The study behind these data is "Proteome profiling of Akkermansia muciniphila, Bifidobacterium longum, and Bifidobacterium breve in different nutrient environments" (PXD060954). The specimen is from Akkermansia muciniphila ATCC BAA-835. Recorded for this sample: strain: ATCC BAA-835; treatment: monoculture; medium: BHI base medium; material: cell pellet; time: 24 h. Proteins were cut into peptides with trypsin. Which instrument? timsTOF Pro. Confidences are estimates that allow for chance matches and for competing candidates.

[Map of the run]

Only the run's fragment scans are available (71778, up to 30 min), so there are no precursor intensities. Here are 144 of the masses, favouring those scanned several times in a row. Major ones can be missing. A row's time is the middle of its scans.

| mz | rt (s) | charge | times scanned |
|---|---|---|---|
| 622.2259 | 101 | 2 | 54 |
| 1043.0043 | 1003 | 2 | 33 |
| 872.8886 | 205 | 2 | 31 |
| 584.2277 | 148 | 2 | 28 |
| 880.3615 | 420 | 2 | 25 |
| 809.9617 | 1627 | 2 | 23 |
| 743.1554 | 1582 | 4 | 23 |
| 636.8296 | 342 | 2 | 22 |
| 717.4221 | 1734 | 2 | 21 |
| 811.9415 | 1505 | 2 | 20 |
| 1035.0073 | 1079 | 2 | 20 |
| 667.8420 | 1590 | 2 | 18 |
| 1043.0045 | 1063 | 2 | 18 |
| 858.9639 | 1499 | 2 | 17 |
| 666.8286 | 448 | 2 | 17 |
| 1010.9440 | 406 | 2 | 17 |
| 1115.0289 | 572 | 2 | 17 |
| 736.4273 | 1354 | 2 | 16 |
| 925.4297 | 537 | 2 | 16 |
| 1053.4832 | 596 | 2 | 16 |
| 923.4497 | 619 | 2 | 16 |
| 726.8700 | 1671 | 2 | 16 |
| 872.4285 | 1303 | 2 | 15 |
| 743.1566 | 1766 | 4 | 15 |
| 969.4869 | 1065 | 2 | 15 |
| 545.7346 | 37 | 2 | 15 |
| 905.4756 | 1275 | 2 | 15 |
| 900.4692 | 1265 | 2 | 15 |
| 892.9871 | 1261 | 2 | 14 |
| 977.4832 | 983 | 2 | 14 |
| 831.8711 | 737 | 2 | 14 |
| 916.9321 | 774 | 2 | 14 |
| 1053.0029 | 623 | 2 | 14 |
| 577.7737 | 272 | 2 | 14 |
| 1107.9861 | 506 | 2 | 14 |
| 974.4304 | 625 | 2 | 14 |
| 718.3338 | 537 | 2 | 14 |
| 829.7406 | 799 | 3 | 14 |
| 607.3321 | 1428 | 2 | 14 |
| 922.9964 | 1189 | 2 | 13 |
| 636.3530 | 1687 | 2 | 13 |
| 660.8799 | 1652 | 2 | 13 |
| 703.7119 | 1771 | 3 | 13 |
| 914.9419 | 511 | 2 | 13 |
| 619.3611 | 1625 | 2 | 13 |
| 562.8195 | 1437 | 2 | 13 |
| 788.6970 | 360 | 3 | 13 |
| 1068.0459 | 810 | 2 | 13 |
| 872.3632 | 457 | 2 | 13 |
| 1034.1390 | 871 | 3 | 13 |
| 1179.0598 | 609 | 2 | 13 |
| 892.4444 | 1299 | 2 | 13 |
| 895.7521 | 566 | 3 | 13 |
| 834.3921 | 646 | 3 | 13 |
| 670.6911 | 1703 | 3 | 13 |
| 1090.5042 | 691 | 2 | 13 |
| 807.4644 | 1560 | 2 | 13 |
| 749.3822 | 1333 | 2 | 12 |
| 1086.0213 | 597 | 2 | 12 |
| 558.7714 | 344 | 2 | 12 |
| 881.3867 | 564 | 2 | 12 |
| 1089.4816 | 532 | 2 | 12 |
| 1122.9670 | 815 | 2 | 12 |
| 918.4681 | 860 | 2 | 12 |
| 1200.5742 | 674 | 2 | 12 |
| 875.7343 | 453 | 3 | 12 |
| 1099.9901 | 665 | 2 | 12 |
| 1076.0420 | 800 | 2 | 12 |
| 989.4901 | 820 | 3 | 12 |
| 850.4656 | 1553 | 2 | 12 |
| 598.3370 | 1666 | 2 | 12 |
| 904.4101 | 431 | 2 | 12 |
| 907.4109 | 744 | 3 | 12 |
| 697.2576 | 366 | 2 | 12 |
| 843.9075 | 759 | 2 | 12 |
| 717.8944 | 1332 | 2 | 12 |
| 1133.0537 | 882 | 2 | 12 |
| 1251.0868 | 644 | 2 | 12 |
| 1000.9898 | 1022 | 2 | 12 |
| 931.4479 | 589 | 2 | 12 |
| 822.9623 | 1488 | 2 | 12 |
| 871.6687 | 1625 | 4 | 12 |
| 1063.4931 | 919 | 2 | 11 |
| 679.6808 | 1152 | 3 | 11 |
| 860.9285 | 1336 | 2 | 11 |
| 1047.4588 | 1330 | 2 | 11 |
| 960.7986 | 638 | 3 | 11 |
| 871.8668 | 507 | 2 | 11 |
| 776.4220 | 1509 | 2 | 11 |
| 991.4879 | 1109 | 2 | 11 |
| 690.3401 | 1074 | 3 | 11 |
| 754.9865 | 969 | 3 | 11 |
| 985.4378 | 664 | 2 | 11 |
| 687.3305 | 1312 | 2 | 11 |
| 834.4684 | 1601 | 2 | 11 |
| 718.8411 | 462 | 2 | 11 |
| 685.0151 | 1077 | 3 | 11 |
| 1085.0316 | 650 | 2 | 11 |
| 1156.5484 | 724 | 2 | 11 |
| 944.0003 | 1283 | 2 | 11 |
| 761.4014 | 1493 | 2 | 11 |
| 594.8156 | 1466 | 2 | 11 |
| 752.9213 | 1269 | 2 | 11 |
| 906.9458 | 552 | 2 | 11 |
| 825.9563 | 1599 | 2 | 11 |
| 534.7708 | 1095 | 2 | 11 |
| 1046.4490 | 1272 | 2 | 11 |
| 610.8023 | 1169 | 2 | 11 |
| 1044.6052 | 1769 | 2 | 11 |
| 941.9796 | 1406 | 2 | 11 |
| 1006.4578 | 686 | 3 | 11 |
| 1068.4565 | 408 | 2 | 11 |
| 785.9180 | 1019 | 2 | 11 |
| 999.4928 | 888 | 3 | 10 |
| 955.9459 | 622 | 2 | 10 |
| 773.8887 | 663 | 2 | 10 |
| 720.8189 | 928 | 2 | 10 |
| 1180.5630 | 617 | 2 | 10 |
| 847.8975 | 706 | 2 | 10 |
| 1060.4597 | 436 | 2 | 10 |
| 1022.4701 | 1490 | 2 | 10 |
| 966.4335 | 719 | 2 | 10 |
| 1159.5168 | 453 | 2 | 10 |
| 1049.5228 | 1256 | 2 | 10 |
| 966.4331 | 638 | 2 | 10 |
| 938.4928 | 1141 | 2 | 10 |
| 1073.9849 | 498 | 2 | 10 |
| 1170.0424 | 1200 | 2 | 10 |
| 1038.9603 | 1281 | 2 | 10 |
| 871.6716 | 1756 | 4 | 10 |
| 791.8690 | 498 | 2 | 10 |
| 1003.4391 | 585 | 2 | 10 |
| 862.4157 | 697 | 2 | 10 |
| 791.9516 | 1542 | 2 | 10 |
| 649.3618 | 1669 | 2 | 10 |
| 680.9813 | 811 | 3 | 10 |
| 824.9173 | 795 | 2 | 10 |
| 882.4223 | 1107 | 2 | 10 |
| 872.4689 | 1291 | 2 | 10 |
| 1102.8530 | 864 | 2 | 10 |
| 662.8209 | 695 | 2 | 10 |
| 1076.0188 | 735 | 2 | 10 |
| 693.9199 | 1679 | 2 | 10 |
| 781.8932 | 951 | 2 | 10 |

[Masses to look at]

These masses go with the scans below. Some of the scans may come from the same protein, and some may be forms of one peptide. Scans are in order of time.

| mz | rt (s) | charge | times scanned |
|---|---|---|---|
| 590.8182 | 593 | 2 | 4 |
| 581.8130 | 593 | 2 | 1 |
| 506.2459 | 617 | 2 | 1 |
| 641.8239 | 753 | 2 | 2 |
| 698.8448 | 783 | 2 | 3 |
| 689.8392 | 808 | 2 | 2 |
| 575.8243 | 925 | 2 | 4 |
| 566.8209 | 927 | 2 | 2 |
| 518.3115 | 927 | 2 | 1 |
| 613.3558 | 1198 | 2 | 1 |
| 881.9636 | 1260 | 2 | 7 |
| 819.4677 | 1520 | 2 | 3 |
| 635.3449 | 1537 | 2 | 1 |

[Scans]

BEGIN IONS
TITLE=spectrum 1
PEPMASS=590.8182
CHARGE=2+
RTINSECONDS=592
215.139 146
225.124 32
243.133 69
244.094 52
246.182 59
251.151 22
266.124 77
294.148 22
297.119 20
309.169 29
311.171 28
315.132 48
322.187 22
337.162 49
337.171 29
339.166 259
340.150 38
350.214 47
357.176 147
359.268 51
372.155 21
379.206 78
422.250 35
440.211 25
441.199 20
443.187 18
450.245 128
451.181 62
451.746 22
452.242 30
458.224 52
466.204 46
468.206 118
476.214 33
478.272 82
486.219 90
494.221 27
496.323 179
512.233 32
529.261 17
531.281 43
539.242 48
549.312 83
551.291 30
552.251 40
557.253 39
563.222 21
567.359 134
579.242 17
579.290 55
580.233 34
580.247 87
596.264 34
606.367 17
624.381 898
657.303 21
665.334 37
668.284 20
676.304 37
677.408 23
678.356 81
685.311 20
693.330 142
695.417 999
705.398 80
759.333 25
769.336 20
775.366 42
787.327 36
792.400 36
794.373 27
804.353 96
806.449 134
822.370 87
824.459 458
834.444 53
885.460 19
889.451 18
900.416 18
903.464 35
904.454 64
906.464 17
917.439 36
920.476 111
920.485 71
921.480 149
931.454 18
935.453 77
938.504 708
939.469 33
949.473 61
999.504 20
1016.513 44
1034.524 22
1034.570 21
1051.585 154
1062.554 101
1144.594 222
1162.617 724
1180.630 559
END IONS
Best match: ELNEAGAHIVK
Confidence in the match: 99%
Ion assignments: 695.42 -> y7; 624.38 -> y6; 938.50 -> y9; 1180.63 -> precursor; 824.46 -> y8; 339.17 -> b3-H2O; 496.32 -> y4; 1051.59 -> y10; 921.48 -> y9-NH3; 357.18 -> b3; 215.14 -> a2; 567.36 -> y5; 806.45 -> y8-H2O; 468.21 -> b4-H2O; 804.35 -> b8-H2O; 486.22 -> b4; 822.37 -> b8; 379.21 -> int(GAHI); 266.12 -> int(GAH); 935.45 -> b9; 920.49 -> y9-H2O; 243.13 -> b2; 246.18 -> y2; 458.22 -> a4; 244.09 -> int(NE); 359.27 -> y3; 337.16 -> int(AGAH); 539.24 -> b5-H2O; 1016.51 -> b10-H2O; 557.25 -> b5; 340.15 -> b3-NH3; 917.44 -> b9-H2O; 596.26 -> b6-H2O; 225.12 -> b2-H2O; 794.37 -> a8; 322.19 -> int(AHI); 1034.52 -> b10; 251.15 -> int(HI); 668.28 -> b7-NH3; 685.31 -> b7; 529.26 -> a5

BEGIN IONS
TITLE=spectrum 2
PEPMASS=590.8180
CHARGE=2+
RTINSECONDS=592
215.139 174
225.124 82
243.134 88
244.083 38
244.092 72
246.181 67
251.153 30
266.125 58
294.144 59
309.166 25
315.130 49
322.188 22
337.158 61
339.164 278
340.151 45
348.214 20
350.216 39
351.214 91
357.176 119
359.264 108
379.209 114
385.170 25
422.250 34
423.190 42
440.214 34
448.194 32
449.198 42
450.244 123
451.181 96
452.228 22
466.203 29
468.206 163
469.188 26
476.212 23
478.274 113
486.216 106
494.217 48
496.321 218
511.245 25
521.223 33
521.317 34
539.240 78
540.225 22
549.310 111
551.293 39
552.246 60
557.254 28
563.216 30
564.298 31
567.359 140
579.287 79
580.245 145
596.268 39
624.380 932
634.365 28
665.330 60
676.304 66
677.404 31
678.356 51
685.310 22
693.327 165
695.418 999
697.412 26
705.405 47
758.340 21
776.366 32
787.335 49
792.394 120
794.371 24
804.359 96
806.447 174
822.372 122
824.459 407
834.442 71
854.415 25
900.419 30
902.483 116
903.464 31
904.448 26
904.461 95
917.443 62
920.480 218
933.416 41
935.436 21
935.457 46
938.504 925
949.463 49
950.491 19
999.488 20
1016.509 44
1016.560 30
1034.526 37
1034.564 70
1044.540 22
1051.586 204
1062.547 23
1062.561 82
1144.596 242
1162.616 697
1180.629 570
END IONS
The same precursor as scan 1 and at about the same time. Shared peaks include scan 1's y3, y4, y5, y6, y7, y8, y9 and y10.
Best match: ELNEAGAHIVK
Confidence in the match: 99%
Ion assignments: 695.42 -> y7; 624.38 -> y6; 938.50 -> y9; 1180.63 -> precursor; 824.46 -> y8; 339.16 -> b3-H2O; 496.32 -> y4; 1051.59 -> y10; 215.14 -> a2; 806.45 -> y8-H2O; 468.21 -> b4-H2O; 567.36 -> y5; 822.37 -> b8; 357.18 -> b3; 379.21 -> int(GAHI); 359.26 -> y3; 486.22 -> b4; 804.36 -> b8-H2O; 243.13 -> b2; 225.12 -> b2-H2O; 539.24 -> b5-H2O; 244.09 -> int(NE); 1034.56 -> y10-NH3; 246.18 -> y2; 917.44 -> b9-H2O; 337.16 -> int(AGAH); 266.13 -> int(GAH); 315.13 -> int(NEA); 935.46 -> b9; 340.15 -> b3-NH3; 1016.51 -> b10-H2O; 596.27 -> b6-H2O; 350.22 -> int(HIV); 1034.53 -> b10; 557.25 -> b5; 469.19 -> b4-NH3; 794.37 -> a8; 685.31 -> b7; 322.19 -> int(AHI); 540.23 -> b5-NH3; 348.21 -> y7++

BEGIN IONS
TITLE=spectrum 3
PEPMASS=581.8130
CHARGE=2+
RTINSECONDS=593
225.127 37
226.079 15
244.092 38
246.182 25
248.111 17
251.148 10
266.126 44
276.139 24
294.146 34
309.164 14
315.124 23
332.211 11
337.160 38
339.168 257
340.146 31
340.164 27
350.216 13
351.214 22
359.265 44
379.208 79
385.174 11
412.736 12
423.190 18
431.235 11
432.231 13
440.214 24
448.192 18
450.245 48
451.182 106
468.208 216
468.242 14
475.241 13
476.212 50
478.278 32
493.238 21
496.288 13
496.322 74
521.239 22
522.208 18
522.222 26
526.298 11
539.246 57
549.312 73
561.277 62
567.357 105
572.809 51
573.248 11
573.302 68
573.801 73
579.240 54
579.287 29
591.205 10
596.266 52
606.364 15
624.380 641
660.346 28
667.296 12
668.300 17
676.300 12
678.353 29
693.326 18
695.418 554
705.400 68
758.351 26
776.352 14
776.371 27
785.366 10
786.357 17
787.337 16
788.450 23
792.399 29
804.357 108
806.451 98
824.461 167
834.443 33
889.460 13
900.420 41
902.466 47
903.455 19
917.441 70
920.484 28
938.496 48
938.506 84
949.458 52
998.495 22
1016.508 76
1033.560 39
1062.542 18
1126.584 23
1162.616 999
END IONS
Against scan 2, the neutral mass is about 18.01 Da lighter. Recurring here: that scan's y2, y3, y4, y5, y6, y7, y8 and y9. Moved by the same mass: scan 2's b2 to 225.13, b3 to 339.17, b4 to 468.21, b5 to 539.25, b7 to 667.30.
Best match: (-18.01)-ELNEAGAHIVK
Confidence in the match: 85%
Ion assignments: 1162.62 -> precursor; 624.38 -> y6; 695.42 -> y7; 339.17 -> b3; 468.21 -> b4; 824.46 -> y8; 804.36 -> b8; 451.18 -> b4-NH3; 567.36 -> y5; 806.45 -> y8-H2O; 938.51 -> y9; 379.21 -> int(GAHI); 1016.51 -> b10; 496.32 -> y4; 573.80 -> precursor-NH3++ iso1; 917.44 -> b9; 573.30 -> precursor-NH3++; 539.25 -> b5; 579.24 -> b6-NH3; 596.27 -> b6; 572.81 -> precursor-H2O++; 266.13 -> int(GAH); 359.27 -> y3; 900.42 -> b9-NH3; 1033.56 -> y10-H2O; 337.16 -> int(AGAH); 244.09 -> int(NE); 225.13 -> b2; 920.48 -> y9-H2O; 776.37 -> a8; 522.22 -> b5-NH3; 246.18 -> y2; 440.21 -> a4; 521.24 -> b5-H2O; 998.50 -> b10-H2O; 786.36 -> b8-H2O; 787.34 -> b8-NH3; 350.22 -> int(HIV); 667.30 -> b7; 412.74 -> y8++; 526.30 -> y10++; 251.15 -> int(HI)

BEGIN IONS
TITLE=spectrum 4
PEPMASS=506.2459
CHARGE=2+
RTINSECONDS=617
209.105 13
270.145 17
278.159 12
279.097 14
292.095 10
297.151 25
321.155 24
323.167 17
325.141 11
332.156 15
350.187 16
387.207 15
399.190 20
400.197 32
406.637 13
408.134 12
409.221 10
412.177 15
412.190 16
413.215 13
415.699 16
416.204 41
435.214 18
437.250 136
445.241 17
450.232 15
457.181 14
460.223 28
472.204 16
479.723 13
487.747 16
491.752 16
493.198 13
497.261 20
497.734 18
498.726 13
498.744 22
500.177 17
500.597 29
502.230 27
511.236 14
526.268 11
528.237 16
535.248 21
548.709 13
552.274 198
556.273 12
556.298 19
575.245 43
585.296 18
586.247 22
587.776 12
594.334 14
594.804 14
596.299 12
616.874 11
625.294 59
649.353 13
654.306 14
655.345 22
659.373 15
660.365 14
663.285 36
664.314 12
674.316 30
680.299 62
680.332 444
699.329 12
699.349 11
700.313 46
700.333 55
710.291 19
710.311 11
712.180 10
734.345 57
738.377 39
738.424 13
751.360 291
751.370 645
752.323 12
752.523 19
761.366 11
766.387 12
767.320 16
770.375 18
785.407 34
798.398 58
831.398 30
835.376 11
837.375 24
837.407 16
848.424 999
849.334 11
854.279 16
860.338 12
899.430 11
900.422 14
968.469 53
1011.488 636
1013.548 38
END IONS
Best match: YPAQDVYR
Confidence in the match: 99%
Ion assignments: 848.42 -> y7; 751.37 -> y6; 1011.49 -> precursor; 680.33 -> y5; 552.27 -> y4; 437.25 -> y3; 734.35 -> y6-NH3; 575.25 -> b5; 416.20 -> y7-NH3++; 674.32 -> b6; 831.40 -> y7-NH3; 460.22 -> b4; 837.38 -> b7; 321.16 -> y2-NH3; 535.25 -> y4-NH3; 497.73 -> precursor-NH3++; 332.16 -> b3

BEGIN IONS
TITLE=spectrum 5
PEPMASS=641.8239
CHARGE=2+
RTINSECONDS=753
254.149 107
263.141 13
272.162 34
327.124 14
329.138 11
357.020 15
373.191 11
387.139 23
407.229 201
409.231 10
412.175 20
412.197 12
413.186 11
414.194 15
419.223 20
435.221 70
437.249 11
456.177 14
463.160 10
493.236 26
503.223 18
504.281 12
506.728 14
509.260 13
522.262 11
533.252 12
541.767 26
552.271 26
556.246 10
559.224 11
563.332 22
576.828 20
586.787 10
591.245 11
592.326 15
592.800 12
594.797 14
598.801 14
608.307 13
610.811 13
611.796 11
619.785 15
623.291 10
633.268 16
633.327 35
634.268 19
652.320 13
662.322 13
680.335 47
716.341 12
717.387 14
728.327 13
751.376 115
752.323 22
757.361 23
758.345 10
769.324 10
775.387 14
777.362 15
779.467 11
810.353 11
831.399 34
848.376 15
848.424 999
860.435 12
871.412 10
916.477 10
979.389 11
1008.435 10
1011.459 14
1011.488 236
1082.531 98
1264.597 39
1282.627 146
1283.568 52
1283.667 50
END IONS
Relative to scan 4, this peptide measures about 271.16 Da heavier. Shared peaks include that scan's y3, y4, y5, y6 and y7.
Best match: VTAYPAQDVYR
Confidence in the match: 99%
Ion assignments: 848.42 -> y7; 1011.49 -> y8; 407.23 -> a4; 751.38 -> y6; 254.15 -> b3-H2O; 1082.53 -> y9; 435.22 -> b4; 680.34 -> y5; 831.40 -> y7-NH3; 272.16 -> b3; 552.27 -> y4; 541.77 -> y9++; 662.32 -> y5-H2O; 263.14 -> int(VY); 533.25 -> y9-NH3++; 437.25 -> y3

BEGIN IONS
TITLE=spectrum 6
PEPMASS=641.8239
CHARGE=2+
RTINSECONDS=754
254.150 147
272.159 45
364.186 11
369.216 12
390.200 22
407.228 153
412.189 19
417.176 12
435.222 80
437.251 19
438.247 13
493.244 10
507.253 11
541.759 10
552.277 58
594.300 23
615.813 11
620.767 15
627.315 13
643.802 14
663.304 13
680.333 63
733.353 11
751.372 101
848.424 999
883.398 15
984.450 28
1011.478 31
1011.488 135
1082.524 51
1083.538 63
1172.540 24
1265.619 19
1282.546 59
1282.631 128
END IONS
The same precursor as scan 5 and at about the same time. The peaks in common include scan 5's y3, y4, y5, y6, y7, y8, y9 and y9++.
Best match: VTAYPAQDVYR
Confidence in the match: 99%
Ion assignments: 848.42 -> y7; 407.23 -> a4; 254.15 -> b3-H2O; 1011.49 -> y8; 751.37 -> y6; 435.22 -> b4; 680.33 -> y5; 552.28 -> y4; 1082.52 -> y9; 272.16 -> b3; 437.25 -> y3; 663.30 -> y5-NH3; 733.35 -> y6-H2O; 541.76 -> y9++

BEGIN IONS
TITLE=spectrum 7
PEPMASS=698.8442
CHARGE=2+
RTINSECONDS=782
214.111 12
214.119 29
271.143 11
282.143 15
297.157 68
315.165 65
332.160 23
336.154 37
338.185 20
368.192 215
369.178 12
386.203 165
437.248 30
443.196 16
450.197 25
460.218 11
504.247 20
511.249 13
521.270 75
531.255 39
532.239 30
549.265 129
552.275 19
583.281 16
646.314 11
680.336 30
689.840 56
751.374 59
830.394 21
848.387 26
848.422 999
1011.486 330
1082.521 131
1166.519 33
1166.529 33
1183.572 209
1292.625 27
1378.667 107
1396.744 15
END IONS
Against scan 5, the neutral mass is about 114.04 Da heavier. Recurring here: that scan's y3, y4, y5, y6, y7, y8 and y9. Moved by the same mass: scan 5's b3 to 386.20 (b4 here), b4 to 549.27 (b5 here).
Best match: NVTAYPAQDVYR
Confidence in the match: 99%
Ion assignments: 848.42 -> y7; 1011.49 -> y8; 368.19 -> b4-H2O; 1183.57 -> y10; 386.20 -> b4; 1082.52 -> y9; 549.27 -> b5; 521.27 -> a5; 297.16 -> b3-H2O; 315.17 -> b3; 751.37 -> y6; 689.84 -> precursor-H2O++; 531.26 -> b5-H2O; 336.15 -> int(TAY); 1166.53 -> y10-NH3; 532.24 -> b5-NH3; 437.25 -> y3; 680.34 -> y5; 214.12 -> b2; 332.16 -> int(AYP); 338.19 -> y2; 552.28 -> y4; 583.28 -> y10-H2O++; 511.25 -> int(PAQDV); 369.18 -> b4-NH3; 646.31 -> b6; 460.22 -> int(YPAQ)

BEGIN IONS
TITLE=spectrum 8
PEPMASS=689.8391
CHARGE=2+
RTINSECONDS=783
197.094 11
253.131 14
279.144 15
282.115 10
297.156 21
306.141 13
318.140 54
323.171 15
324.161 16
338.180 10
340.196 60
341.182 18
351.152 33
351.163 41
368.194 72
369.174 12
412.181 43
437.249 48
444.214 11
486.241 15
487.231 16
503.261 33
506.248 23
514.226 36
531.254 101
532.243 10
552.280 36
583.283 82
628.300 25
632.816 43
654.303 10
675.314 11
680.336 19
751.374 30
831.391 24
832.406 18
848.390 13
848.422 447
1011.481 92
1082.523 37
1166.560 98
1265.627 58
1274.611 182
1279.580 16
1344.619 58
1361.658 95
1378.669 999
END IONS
Compared with scan 7, the neutral mass is about 18.01 Da lighter. Shared peaks include that scan's y2, y3, y4, y5, y6, y7, y8 and y9. Moved by the same mass: that scan's b3 to 297.16, b4 to 368.19, b5 to 531.25, b6 to 628.30.
Best match: NVT(-18.01)AYPAQDVYR
Confidence in the match: 90%
Ion assignments: 1378.67 -> precursor; 848.42 -> y7; 531.25 -> b5; 1011.48 -> y8; 583.28 -> y10++; 368.19 -> b4; 340.20 -> a4; 437.25 -> y3; 632.82 -> y11++; 412.18 -> int(PAQD); 351.16 -> b4-NH3; 1082.52 -> y9; 514.23 -> b5-NH3; 552.28 -> y4; 503.26 -> a5; 751.37 -> y6; 628.30 -> b6; 831.39 -> y7-NH3; 506.25 -> y8++; 297.16 -> b3; 680.34 -> y5; 279.14 -> b3-H2O; 197.09 -> b2-NH3; 338.18 -> y2

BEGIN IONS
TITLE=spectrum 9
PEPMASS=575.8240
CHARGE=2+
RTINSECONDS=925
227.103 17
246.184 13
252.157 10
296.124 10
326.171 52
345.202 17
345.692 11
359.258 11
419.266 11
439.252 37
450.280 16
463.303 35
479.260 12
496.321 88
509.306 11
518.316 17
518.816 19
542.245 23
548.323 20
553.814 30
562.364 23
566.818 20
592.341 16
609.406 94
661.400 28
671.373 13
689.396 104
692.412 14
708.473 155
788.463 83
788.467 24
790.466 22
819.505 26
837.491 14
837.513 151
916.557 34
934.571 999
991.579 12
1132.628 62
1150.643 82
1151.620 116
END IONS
Best match: DTPEVIHLVK
Confidence in the match: 99%
Ion assignments: 934.57 -> y8; 708.47 -> y6; 837.51 -> y7; 689.40 -> int(PEVIHL); 609.41 -> y5; 496.32 -> y4; 1150.64 -> precursor; 326.17 -> int(PEV); 439.25 -> int(PEVI); 463.30 -> int(VIHL); 916.56 -> y8-H2O; 819.51 -> y7-H2O; 542.25 -> b5; 566.82 -> precursor-H2O++; 518.82 -> y9++ iso1; 518.32 -> y9++; 227.10 -> int(PE); 246.18 -> y2; 479.26 -> int(EVIH); 509.31 -> y9-H2O++; 419.27 -> y7++; 296.12 -> b3-H2O

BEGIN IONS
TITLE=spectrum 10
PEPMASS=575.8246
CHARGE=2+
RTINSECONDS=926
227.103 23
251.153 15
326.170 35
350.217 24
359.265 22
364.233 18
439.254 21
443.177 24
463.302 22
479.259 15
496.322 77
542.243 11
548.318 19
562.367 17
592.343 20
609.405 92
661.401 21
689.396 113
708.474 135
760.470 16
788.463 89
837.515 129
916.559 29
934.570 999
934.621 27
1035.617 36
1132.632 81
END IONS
Same precursor as scan 9 and at about the same time. Shared peaks include scan 9's b5, y4, y5, y6, y7 and y8.
Best match: DTPEVIHLVK
Confidence in the match: 99%
Ion assignments: 934.57 -> y8; 708.47 -> y6; 837.52 -> y7; 689.40 -> int(PEVIHL); 609.41 -> y5; 496.32 -> y4; 1035.62 -> y9; 326.17 -> int(PEV); 916.56 -> y8-H2O; 443.18 -> b4; 350.22 -> int(VIH); 227.10 -> int(PE); 359.27 -> y3; 463.30 -> int(VIHL); 439.25 -> int(PEVI); 364.23 -> int(IHL); 479.26 -> int(EVIH); 542.24 -> b5

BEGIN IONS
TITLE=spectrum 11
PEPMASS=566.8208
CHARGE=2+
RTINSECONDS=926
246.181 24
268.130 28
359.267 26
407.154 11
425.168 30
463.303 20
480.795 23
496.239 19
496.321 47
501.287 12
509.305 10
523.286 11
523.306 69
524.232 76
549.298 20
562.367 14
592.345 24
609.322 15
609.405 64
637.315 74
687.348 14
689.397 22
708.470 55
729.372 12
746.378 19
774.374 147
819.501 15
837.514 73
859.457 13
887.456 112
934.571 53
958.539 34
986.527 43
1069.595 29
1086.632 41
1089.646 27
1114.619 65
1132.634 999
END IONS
Against scan 9, the neutral mass is about 18.01 Da lighter. The peaks in common include scan 9's y2, y4, y5, y6, y7 and y8. Shifted by that mass, divided by the ion's charge: that scan's b5 to 524.23, y9++ to 509.31.
Best match: DT(-18.01)PEVIHLVK
Confidence in the match: 85%
Ion assignments: 1132.63 -> precursor; 774.37 -> b7; 887.46 -> b8; 524.23 -> b5; 637.32 -> b6; 837.51 -> y7; 609.41 -> y5; 708.47 -> y6; 934.57 -> y8; 496.32 -> y4; 986.53 -> b9; 425.17 -> b4; 268.13 -> a3; 359.27 -> y3; 246.18 -> y2; 689.40 -> int(PEVIHL); 463.30 -> int(VIHL); 496.24 -> a5; 746.38 -> a7; 819.50 -> y7-H2O; 609.32 -> a6; 859.46 -> a8; 407.15 -> b4-H2O; 509.31 -> y9++

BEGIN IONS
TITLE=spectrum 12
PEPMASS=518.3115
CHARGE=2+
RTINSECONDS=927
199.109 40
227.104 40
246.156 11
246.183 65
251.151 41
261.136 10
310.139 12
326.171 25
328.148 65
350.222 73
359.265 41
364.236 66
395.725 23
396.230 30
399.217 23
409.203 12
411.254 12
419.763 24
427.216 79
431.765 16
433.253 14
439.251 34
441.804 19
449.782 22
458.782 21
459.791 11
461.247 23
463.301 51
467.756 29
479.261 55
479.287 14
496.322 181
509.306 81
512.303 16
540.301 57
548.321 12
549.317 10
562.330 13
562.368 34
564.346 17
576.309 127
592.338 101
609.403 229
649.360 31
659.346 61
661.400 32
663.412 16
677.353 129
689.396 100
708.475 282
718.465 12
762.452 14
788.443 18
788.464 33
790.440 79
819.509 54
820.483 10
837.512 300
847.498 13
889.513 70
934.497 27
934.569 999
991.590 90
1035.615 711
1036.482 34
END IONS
Relative to scan 9, this peptide measures about 115.02 Da lighter. The peaks in common include that scan's y2, y4, y5, y6, y7 and y8. Shifted by that mass: that scan's b5 to 427.22 (b4 here).
Best match: TPEVIHLVK
Confidence in the match: 99%
Ion assignments: 934.57 -> y8; 1035.62 -> precursor; 837.51 -> y7; 708.48 -> y6; 609.40 -> y5; 496.32 -> y4; 677.35 -> b6; 576.31 -> int(PEVIH); 689.40 -> int(PEVIHL); 509.31 -> precursor-H2O++; 790.44 -> b7; 427.22 -> b4; 889.51 -> b8; 364.24 -> int(IHL); 328.15 -> b3; 246.18 -> y2; 659.35 -> b6-H2O; 540.30 -> b5; 479.26 -> int(EVIH); 819.51 -> y7-H2O; 463.30 -> int(VIHL); 251.15 -> int(IH); 359.27 -> y3; 227.10 -> int(PE); 199.11 -> b2; 439.25 -> int(PEVI); 649.36 -> a6; 326.17 -> int(PEV); 395.73 -> b7++; 458.78 -> y8-H2O++; 512.30 -> a5; 762.45 -> a7; 409.20 -> b4-H2O; 310.14 -> b3-H2O; 820.48 -> y7-NH3

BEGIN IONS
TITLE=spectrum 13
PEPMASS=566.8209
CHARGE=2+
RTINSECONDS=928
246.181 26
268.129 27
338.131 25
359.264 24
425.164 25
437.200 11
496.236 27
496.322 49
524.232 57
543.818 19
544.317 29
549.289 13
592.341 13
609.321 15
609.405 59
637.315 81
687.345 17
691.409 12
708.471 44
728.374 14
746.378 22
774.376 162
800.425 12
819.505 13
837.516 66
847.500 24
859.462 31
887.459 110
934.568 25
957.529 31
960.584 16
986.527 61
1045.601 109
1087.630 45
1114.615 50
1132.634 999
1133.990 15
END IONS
Same precursor as scan 11 and at about the same time. Shared peaks include that scan's b9, y2, y3, y4, y5, y6, y7 and y8.
Best match: DT(-18.01)PEVIHLVK
Confidence in the match: 60%
Alternative assignments: D(-18.01)TPEVIHLVK [30%]
Ion assignments, assuming the first: 1132.63 -> precursor; 774.38 -> b7; 887.46 -> b8; 637.32 -> b6; 837.52 -> y7; 986.53 -> b9; 609.41 -> y5; 524.23 -> b5; 496.32 -> y4; 708.47 -> y6; 859.46 -> a8; 268.13 -> a3; 496.24 -> a5; 246.18 -> y2; 934.57 -> y8; 425.16 -> b4; 359.26 -> y3; 746.38 -> a7; 609.32 -> a6; 819.51 -> y7-H2O

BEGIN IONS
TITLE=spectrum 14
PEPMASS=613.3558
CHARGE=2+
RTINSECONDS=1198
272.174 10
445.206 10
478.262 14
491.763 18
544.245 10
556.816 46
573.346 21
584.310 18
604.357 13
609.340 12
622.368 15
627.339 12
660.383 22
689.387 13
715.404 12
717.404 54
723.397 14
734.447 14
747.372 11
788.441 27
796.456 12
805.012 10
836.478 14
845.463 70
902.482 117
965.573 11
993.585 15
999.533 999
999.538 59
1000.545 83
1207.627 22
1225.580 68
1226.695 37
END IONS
Best match: ILPGGAGSWVLR
Confidence in the match: 99%
Ion assignments: 902.48 -> y9; 845.46 -> y8; 999.54 -> y10; 717.40 -> y6; 556.82 -> y11++; 788.44 -> y7; 660.38 -> y5; 573.35 -> y4; 491.76 -> y10-NH3++

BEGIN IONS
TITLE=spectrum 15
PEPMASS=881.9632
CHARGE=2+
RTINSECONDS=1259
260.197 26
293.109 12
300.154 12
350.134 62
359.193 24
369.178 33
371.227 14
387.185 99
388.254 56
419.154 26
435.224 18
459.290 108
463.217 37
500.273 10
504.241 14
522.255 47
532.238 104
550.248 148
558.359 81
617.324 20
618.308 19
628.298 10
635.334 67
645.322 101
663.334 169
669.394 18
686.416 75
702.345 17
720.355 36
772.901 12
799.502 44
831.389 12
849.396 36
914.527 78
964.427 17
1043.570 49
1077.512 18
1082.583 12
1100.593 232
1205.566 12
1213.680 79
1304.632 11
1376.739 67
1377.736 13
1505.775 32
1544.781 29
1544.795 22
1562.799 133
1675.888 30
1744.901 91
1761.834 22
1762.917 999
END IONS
Best match: SIGEYLGEDLQVAQLK
Confidence in the match: 99%
Ion assignments: 1762.92 -> precursor; 1100.59 -> y10; 663.33 -> b6; 550.25 -> b5; 1562.80 -> y14; 459.29 -> y4; 532.24 -> b5-H2O; 645.32 -> b6-H2O; 387.19 -> b4; 558.36 -> y5; 1213.68 -> y11; 914.53 -> y8; 686.42 -> y6; 635.33 -> a6; 1376.74 -> y12; 350.13 -> int(GEY); 388.25 -> y3; 1043.57 -> y9; 522.26 -> a5; 799.50 -> y7; 463.22 -> int(IGEY); 720.36 -> b7; 849.40 -> b8; 369.18 -> b4-H2O; 1505.78 -> y13; 1675.89 -> y15; 260.20 -> y2; 359.19 -> a4; 1544.80 -> y14-H2O; 1077.51 -> b10; 669.39 -> y6-NH3; 964.43 -> b9; 702.35 -> b7-H2O; 371.23 -> y3-NH3; 1377.74 -> y12 iso1; 1082.58 -> y10-H2O; 300.15 -> int(IGE); 772.90 -> y14-H2O++; 831.39 -> b8-H2O; 1205.57 -> b11; 1304.63 -> b12

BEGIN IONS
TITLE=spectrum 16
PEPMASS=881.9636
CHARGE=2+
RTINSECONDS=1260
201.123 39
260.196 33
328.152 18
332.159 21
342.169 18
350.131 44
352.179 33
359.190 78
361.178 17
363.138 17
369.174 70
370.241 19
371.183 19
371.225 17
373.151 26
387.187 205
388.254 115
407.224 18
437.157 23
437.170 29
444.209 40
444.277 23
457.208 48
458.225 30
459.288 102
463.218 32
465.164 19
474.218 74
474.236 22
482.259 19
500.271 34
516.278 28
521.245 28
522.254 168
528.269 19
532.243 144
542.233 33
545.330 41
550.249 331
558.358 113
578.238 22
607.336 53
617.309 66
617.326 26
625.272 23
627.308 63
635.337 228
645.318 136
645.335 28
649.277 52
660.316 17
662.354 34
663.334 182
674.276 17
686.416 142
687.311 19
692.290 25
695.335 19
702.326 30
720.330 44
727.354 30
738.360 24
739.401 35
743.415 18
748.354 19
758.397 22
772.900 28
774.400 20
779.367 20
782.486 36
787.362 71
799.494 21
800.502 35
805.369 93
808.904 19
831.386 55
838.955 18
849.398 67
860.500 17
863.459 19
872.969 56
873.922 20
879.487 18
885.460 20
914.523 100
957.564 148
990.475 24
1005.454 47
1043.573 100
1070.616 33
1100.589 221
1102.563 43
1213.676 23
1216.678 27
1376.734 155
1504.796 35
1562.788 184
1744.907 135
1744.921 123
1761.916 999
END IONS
Same precursor as scan 15 and at about the same time. Shared peaks include that scan's y6, y7, y8, y9, y10, y11, y12 and y14.
Best match: SIGEYLGEDLQVAQLK
Confidence in the match: 99%
Ion assignments: 550.25 -> b5; 635.34 -> a6; 1100.59 -> y10; 387.19 -> b4; 1562.79 -> y14; 663.33 -> b6; 522.25 -> a5; 1376.73 -> y12; 532.24 -> b5-H2O; 686.42 -> y6; 645.32 -> b6-H2O; 388.25 -> y3; 558.36 -> y5; 459.29 -> y4; 914.52 -> y8; 1043.57 -> y9; 359.19 -> a4; 369.17 -> b4-H2O; 849.40 -> b8; 872.97 -> precursor-H2O++; 831.39 -> b8-H2O; 607.34 -> y11++; 350.13 -> int(GEY); 201.12 -> b2; 782.49 -> y7-NH3; 260.20 -> y2; 463.22 -> int(IGEY); 772.90 -> y14-H2O++; 1213.68 -> y11; 799.49 -> y7; 370.24 -> y3-H2O; 371.23 -> y3-NH3

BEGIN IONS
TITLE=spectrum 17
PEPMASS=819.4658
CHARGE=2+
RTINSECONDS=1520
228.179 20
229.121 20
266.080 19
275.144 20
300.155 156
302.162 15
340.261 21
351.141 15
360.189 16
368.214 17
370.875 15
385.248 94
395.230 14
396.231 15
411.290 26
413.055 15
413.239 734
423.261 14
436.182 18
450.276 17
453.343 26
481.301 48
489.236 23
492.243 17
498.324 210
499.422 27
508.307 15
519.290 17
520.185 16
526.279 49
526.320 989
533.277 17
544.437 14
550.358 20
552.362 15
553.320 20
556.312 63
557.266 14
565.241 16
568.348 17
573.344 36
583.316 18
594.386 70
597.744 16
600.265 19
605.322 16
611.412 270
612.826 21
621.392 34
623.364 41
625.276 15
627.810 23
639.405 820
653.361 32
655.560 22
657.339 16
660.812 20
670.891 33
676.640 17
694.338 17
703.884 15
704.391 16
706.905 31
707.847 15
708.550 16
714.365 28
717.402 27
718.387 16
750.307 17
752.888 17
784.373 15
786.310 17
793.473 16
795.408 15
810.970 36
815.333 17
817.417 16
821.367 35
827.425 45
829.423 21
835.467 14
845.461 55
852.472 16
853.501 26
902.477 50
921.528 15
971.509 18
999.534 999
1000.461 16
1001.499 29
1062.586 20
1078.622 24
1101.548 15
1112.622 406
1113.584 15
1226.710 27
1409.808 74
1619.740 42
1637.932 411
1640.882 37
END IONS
Relative to scan 14, the neutral mass is about 412.22 Da heavier. Recurring here: scan 14's y4, y6, y8, y9 and y10.
Best match: LDALILPGGAGSWVLR
Confidence in the match: 90%
Ion assignments: 999.53 -> y10; 526.32 -> b5; 639.41 -> b6; 413.24 -> b4; 1637.93 -> precursor; 1112.62 -> y11; 611.41 -> a6; 498.32 -> a5; 300.16 -> b3; 1409.81 -> y14; 845.46 -> y8; 902.48 -> y9; 573.34 -> y4; 810.97 -> precursor-NH3++; 621.39 -> b6-H2O; 717.40 -> y6; 340.26 -> int(LIL); 229.12 -> b2; 793.47 -> b8; 921.53 -> b10; 508.31 -> b5-H2O; 395.23 -> b4-H2O

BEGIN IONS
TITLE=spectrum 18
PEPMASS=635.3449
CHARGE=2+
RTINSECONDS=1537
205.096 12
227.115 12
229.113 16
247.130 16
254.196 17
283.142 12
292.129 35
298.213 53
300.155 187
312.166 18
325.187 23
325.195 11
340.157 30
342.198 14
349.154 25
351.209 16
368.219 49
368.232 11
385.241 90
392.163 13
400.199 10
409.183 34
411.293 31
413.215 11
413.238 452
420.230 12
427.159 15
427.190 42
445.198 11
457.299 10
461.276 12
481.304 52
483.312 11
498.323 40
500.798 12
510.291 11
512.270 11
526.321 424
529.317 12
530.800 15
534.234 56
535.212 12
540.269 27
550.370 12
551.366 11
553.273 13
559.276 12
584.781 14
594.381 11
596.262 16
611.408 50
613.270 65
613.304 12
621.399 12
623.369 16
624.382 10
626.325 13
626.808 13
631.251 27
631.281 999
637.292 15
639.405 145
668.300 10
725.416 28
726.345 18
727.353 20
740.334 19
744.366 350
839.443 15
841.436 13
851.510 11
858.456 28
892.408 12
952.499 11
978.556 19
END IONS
Compared with scan 17, the neutral mass is about 368.24 Da lighter. Recurring here: that scan's b3, b4, b5 and b6. Moved by the same mass: that scan's y4 to 205.10 (y1 here), y6 to 349.15 (y3 here), y9 to 534.23 (y6 here), y10 to 631.28 (y7 here), y11 to 744.37 (y8 here).
Best match: LDALILPGGAGSW
Confidence in the match: 99%
Ion assignments: 631.28 -> y7; 413.24 -> b4; 526.32 -> b5; 744.37 -> y8; 300.16 -> b3; 639.41 -> b6; 385.24 -> a4; 613.27 -> y7-H2O; 534.23 -> y6; 298.21 -> int(ALI); 611.41 -> a6; 427.19 -> int(PGGAGS); 292.13 -> y2; 411.29 -> int(ALIL); 349.15 -> y3; 325.19 -> int(LPGG); 978.56 -> b11; 839.44 -> y9-H2O; 283.14 -> int(PGGA); 621.40 -> b6-H2O; 205.10 -> y1

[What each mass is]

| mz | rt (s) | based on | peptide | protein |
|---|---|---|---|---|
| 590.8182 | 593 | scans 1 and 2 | ELNEAGAHIVK | DJ-1 family protein (B2UQP3) |
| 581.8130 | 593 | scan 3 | (-18.01)-ELNEAGAHIVK | DJ-1 family protein (B2UQP3) |
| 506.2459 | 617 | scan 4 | YPAQDVYR | DJ-1 family protein (B2UQP3) |
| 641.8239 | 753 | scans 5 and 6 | VTAYPAQDVYR | DJ-1 family protein (B2UQP3) |
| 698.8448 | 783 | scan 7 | NVTAYPAQDVYR | DJ-1 family protein (B2UQP3) |
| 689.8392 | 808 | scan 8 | NVT(-18.01)AYPAQDVYR | DJ-1 family protein (B2UQP3) |
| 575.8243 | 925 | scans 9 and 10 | DTPEVIHLVK | DJ-1 family protein (B2UQP3) |
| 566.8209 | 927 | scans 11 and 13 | DT(-18.01)PEVIHLVK | DJ-1 family protein (B2UQP3) |
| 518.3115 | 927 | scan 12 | TPEVIHLVK | DJ-1 family protein (B2UQP3) |
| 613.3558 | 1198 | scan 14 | ILPGGAGSWVLR | DJ-1 family protein (B2UQP3) |
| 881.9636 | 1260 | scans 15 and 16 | SIGEYLGEDLQVAQLK | DJ-1 family protein (B2UQP3) |
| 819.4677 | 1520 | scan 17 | LDALILPGGAGSWVLR | DJ-1 family protein (B2UQP3) |
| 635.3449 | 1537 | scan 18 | LDALILPGGAGSW | DJ-1 family protein (B2UQP3) |

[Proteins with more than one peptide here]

- Scans 1, 2, 3, 4, 5, 6, 7, 8, 9, 10, 11, 12, 13, 14, 15, 16, 17 and 18: 10 peptides of DJ-1 family protein (Amuc_0946, B2UQP3). These scans cover residues 63-88, 117-139 and 164-179 of its 187 residues.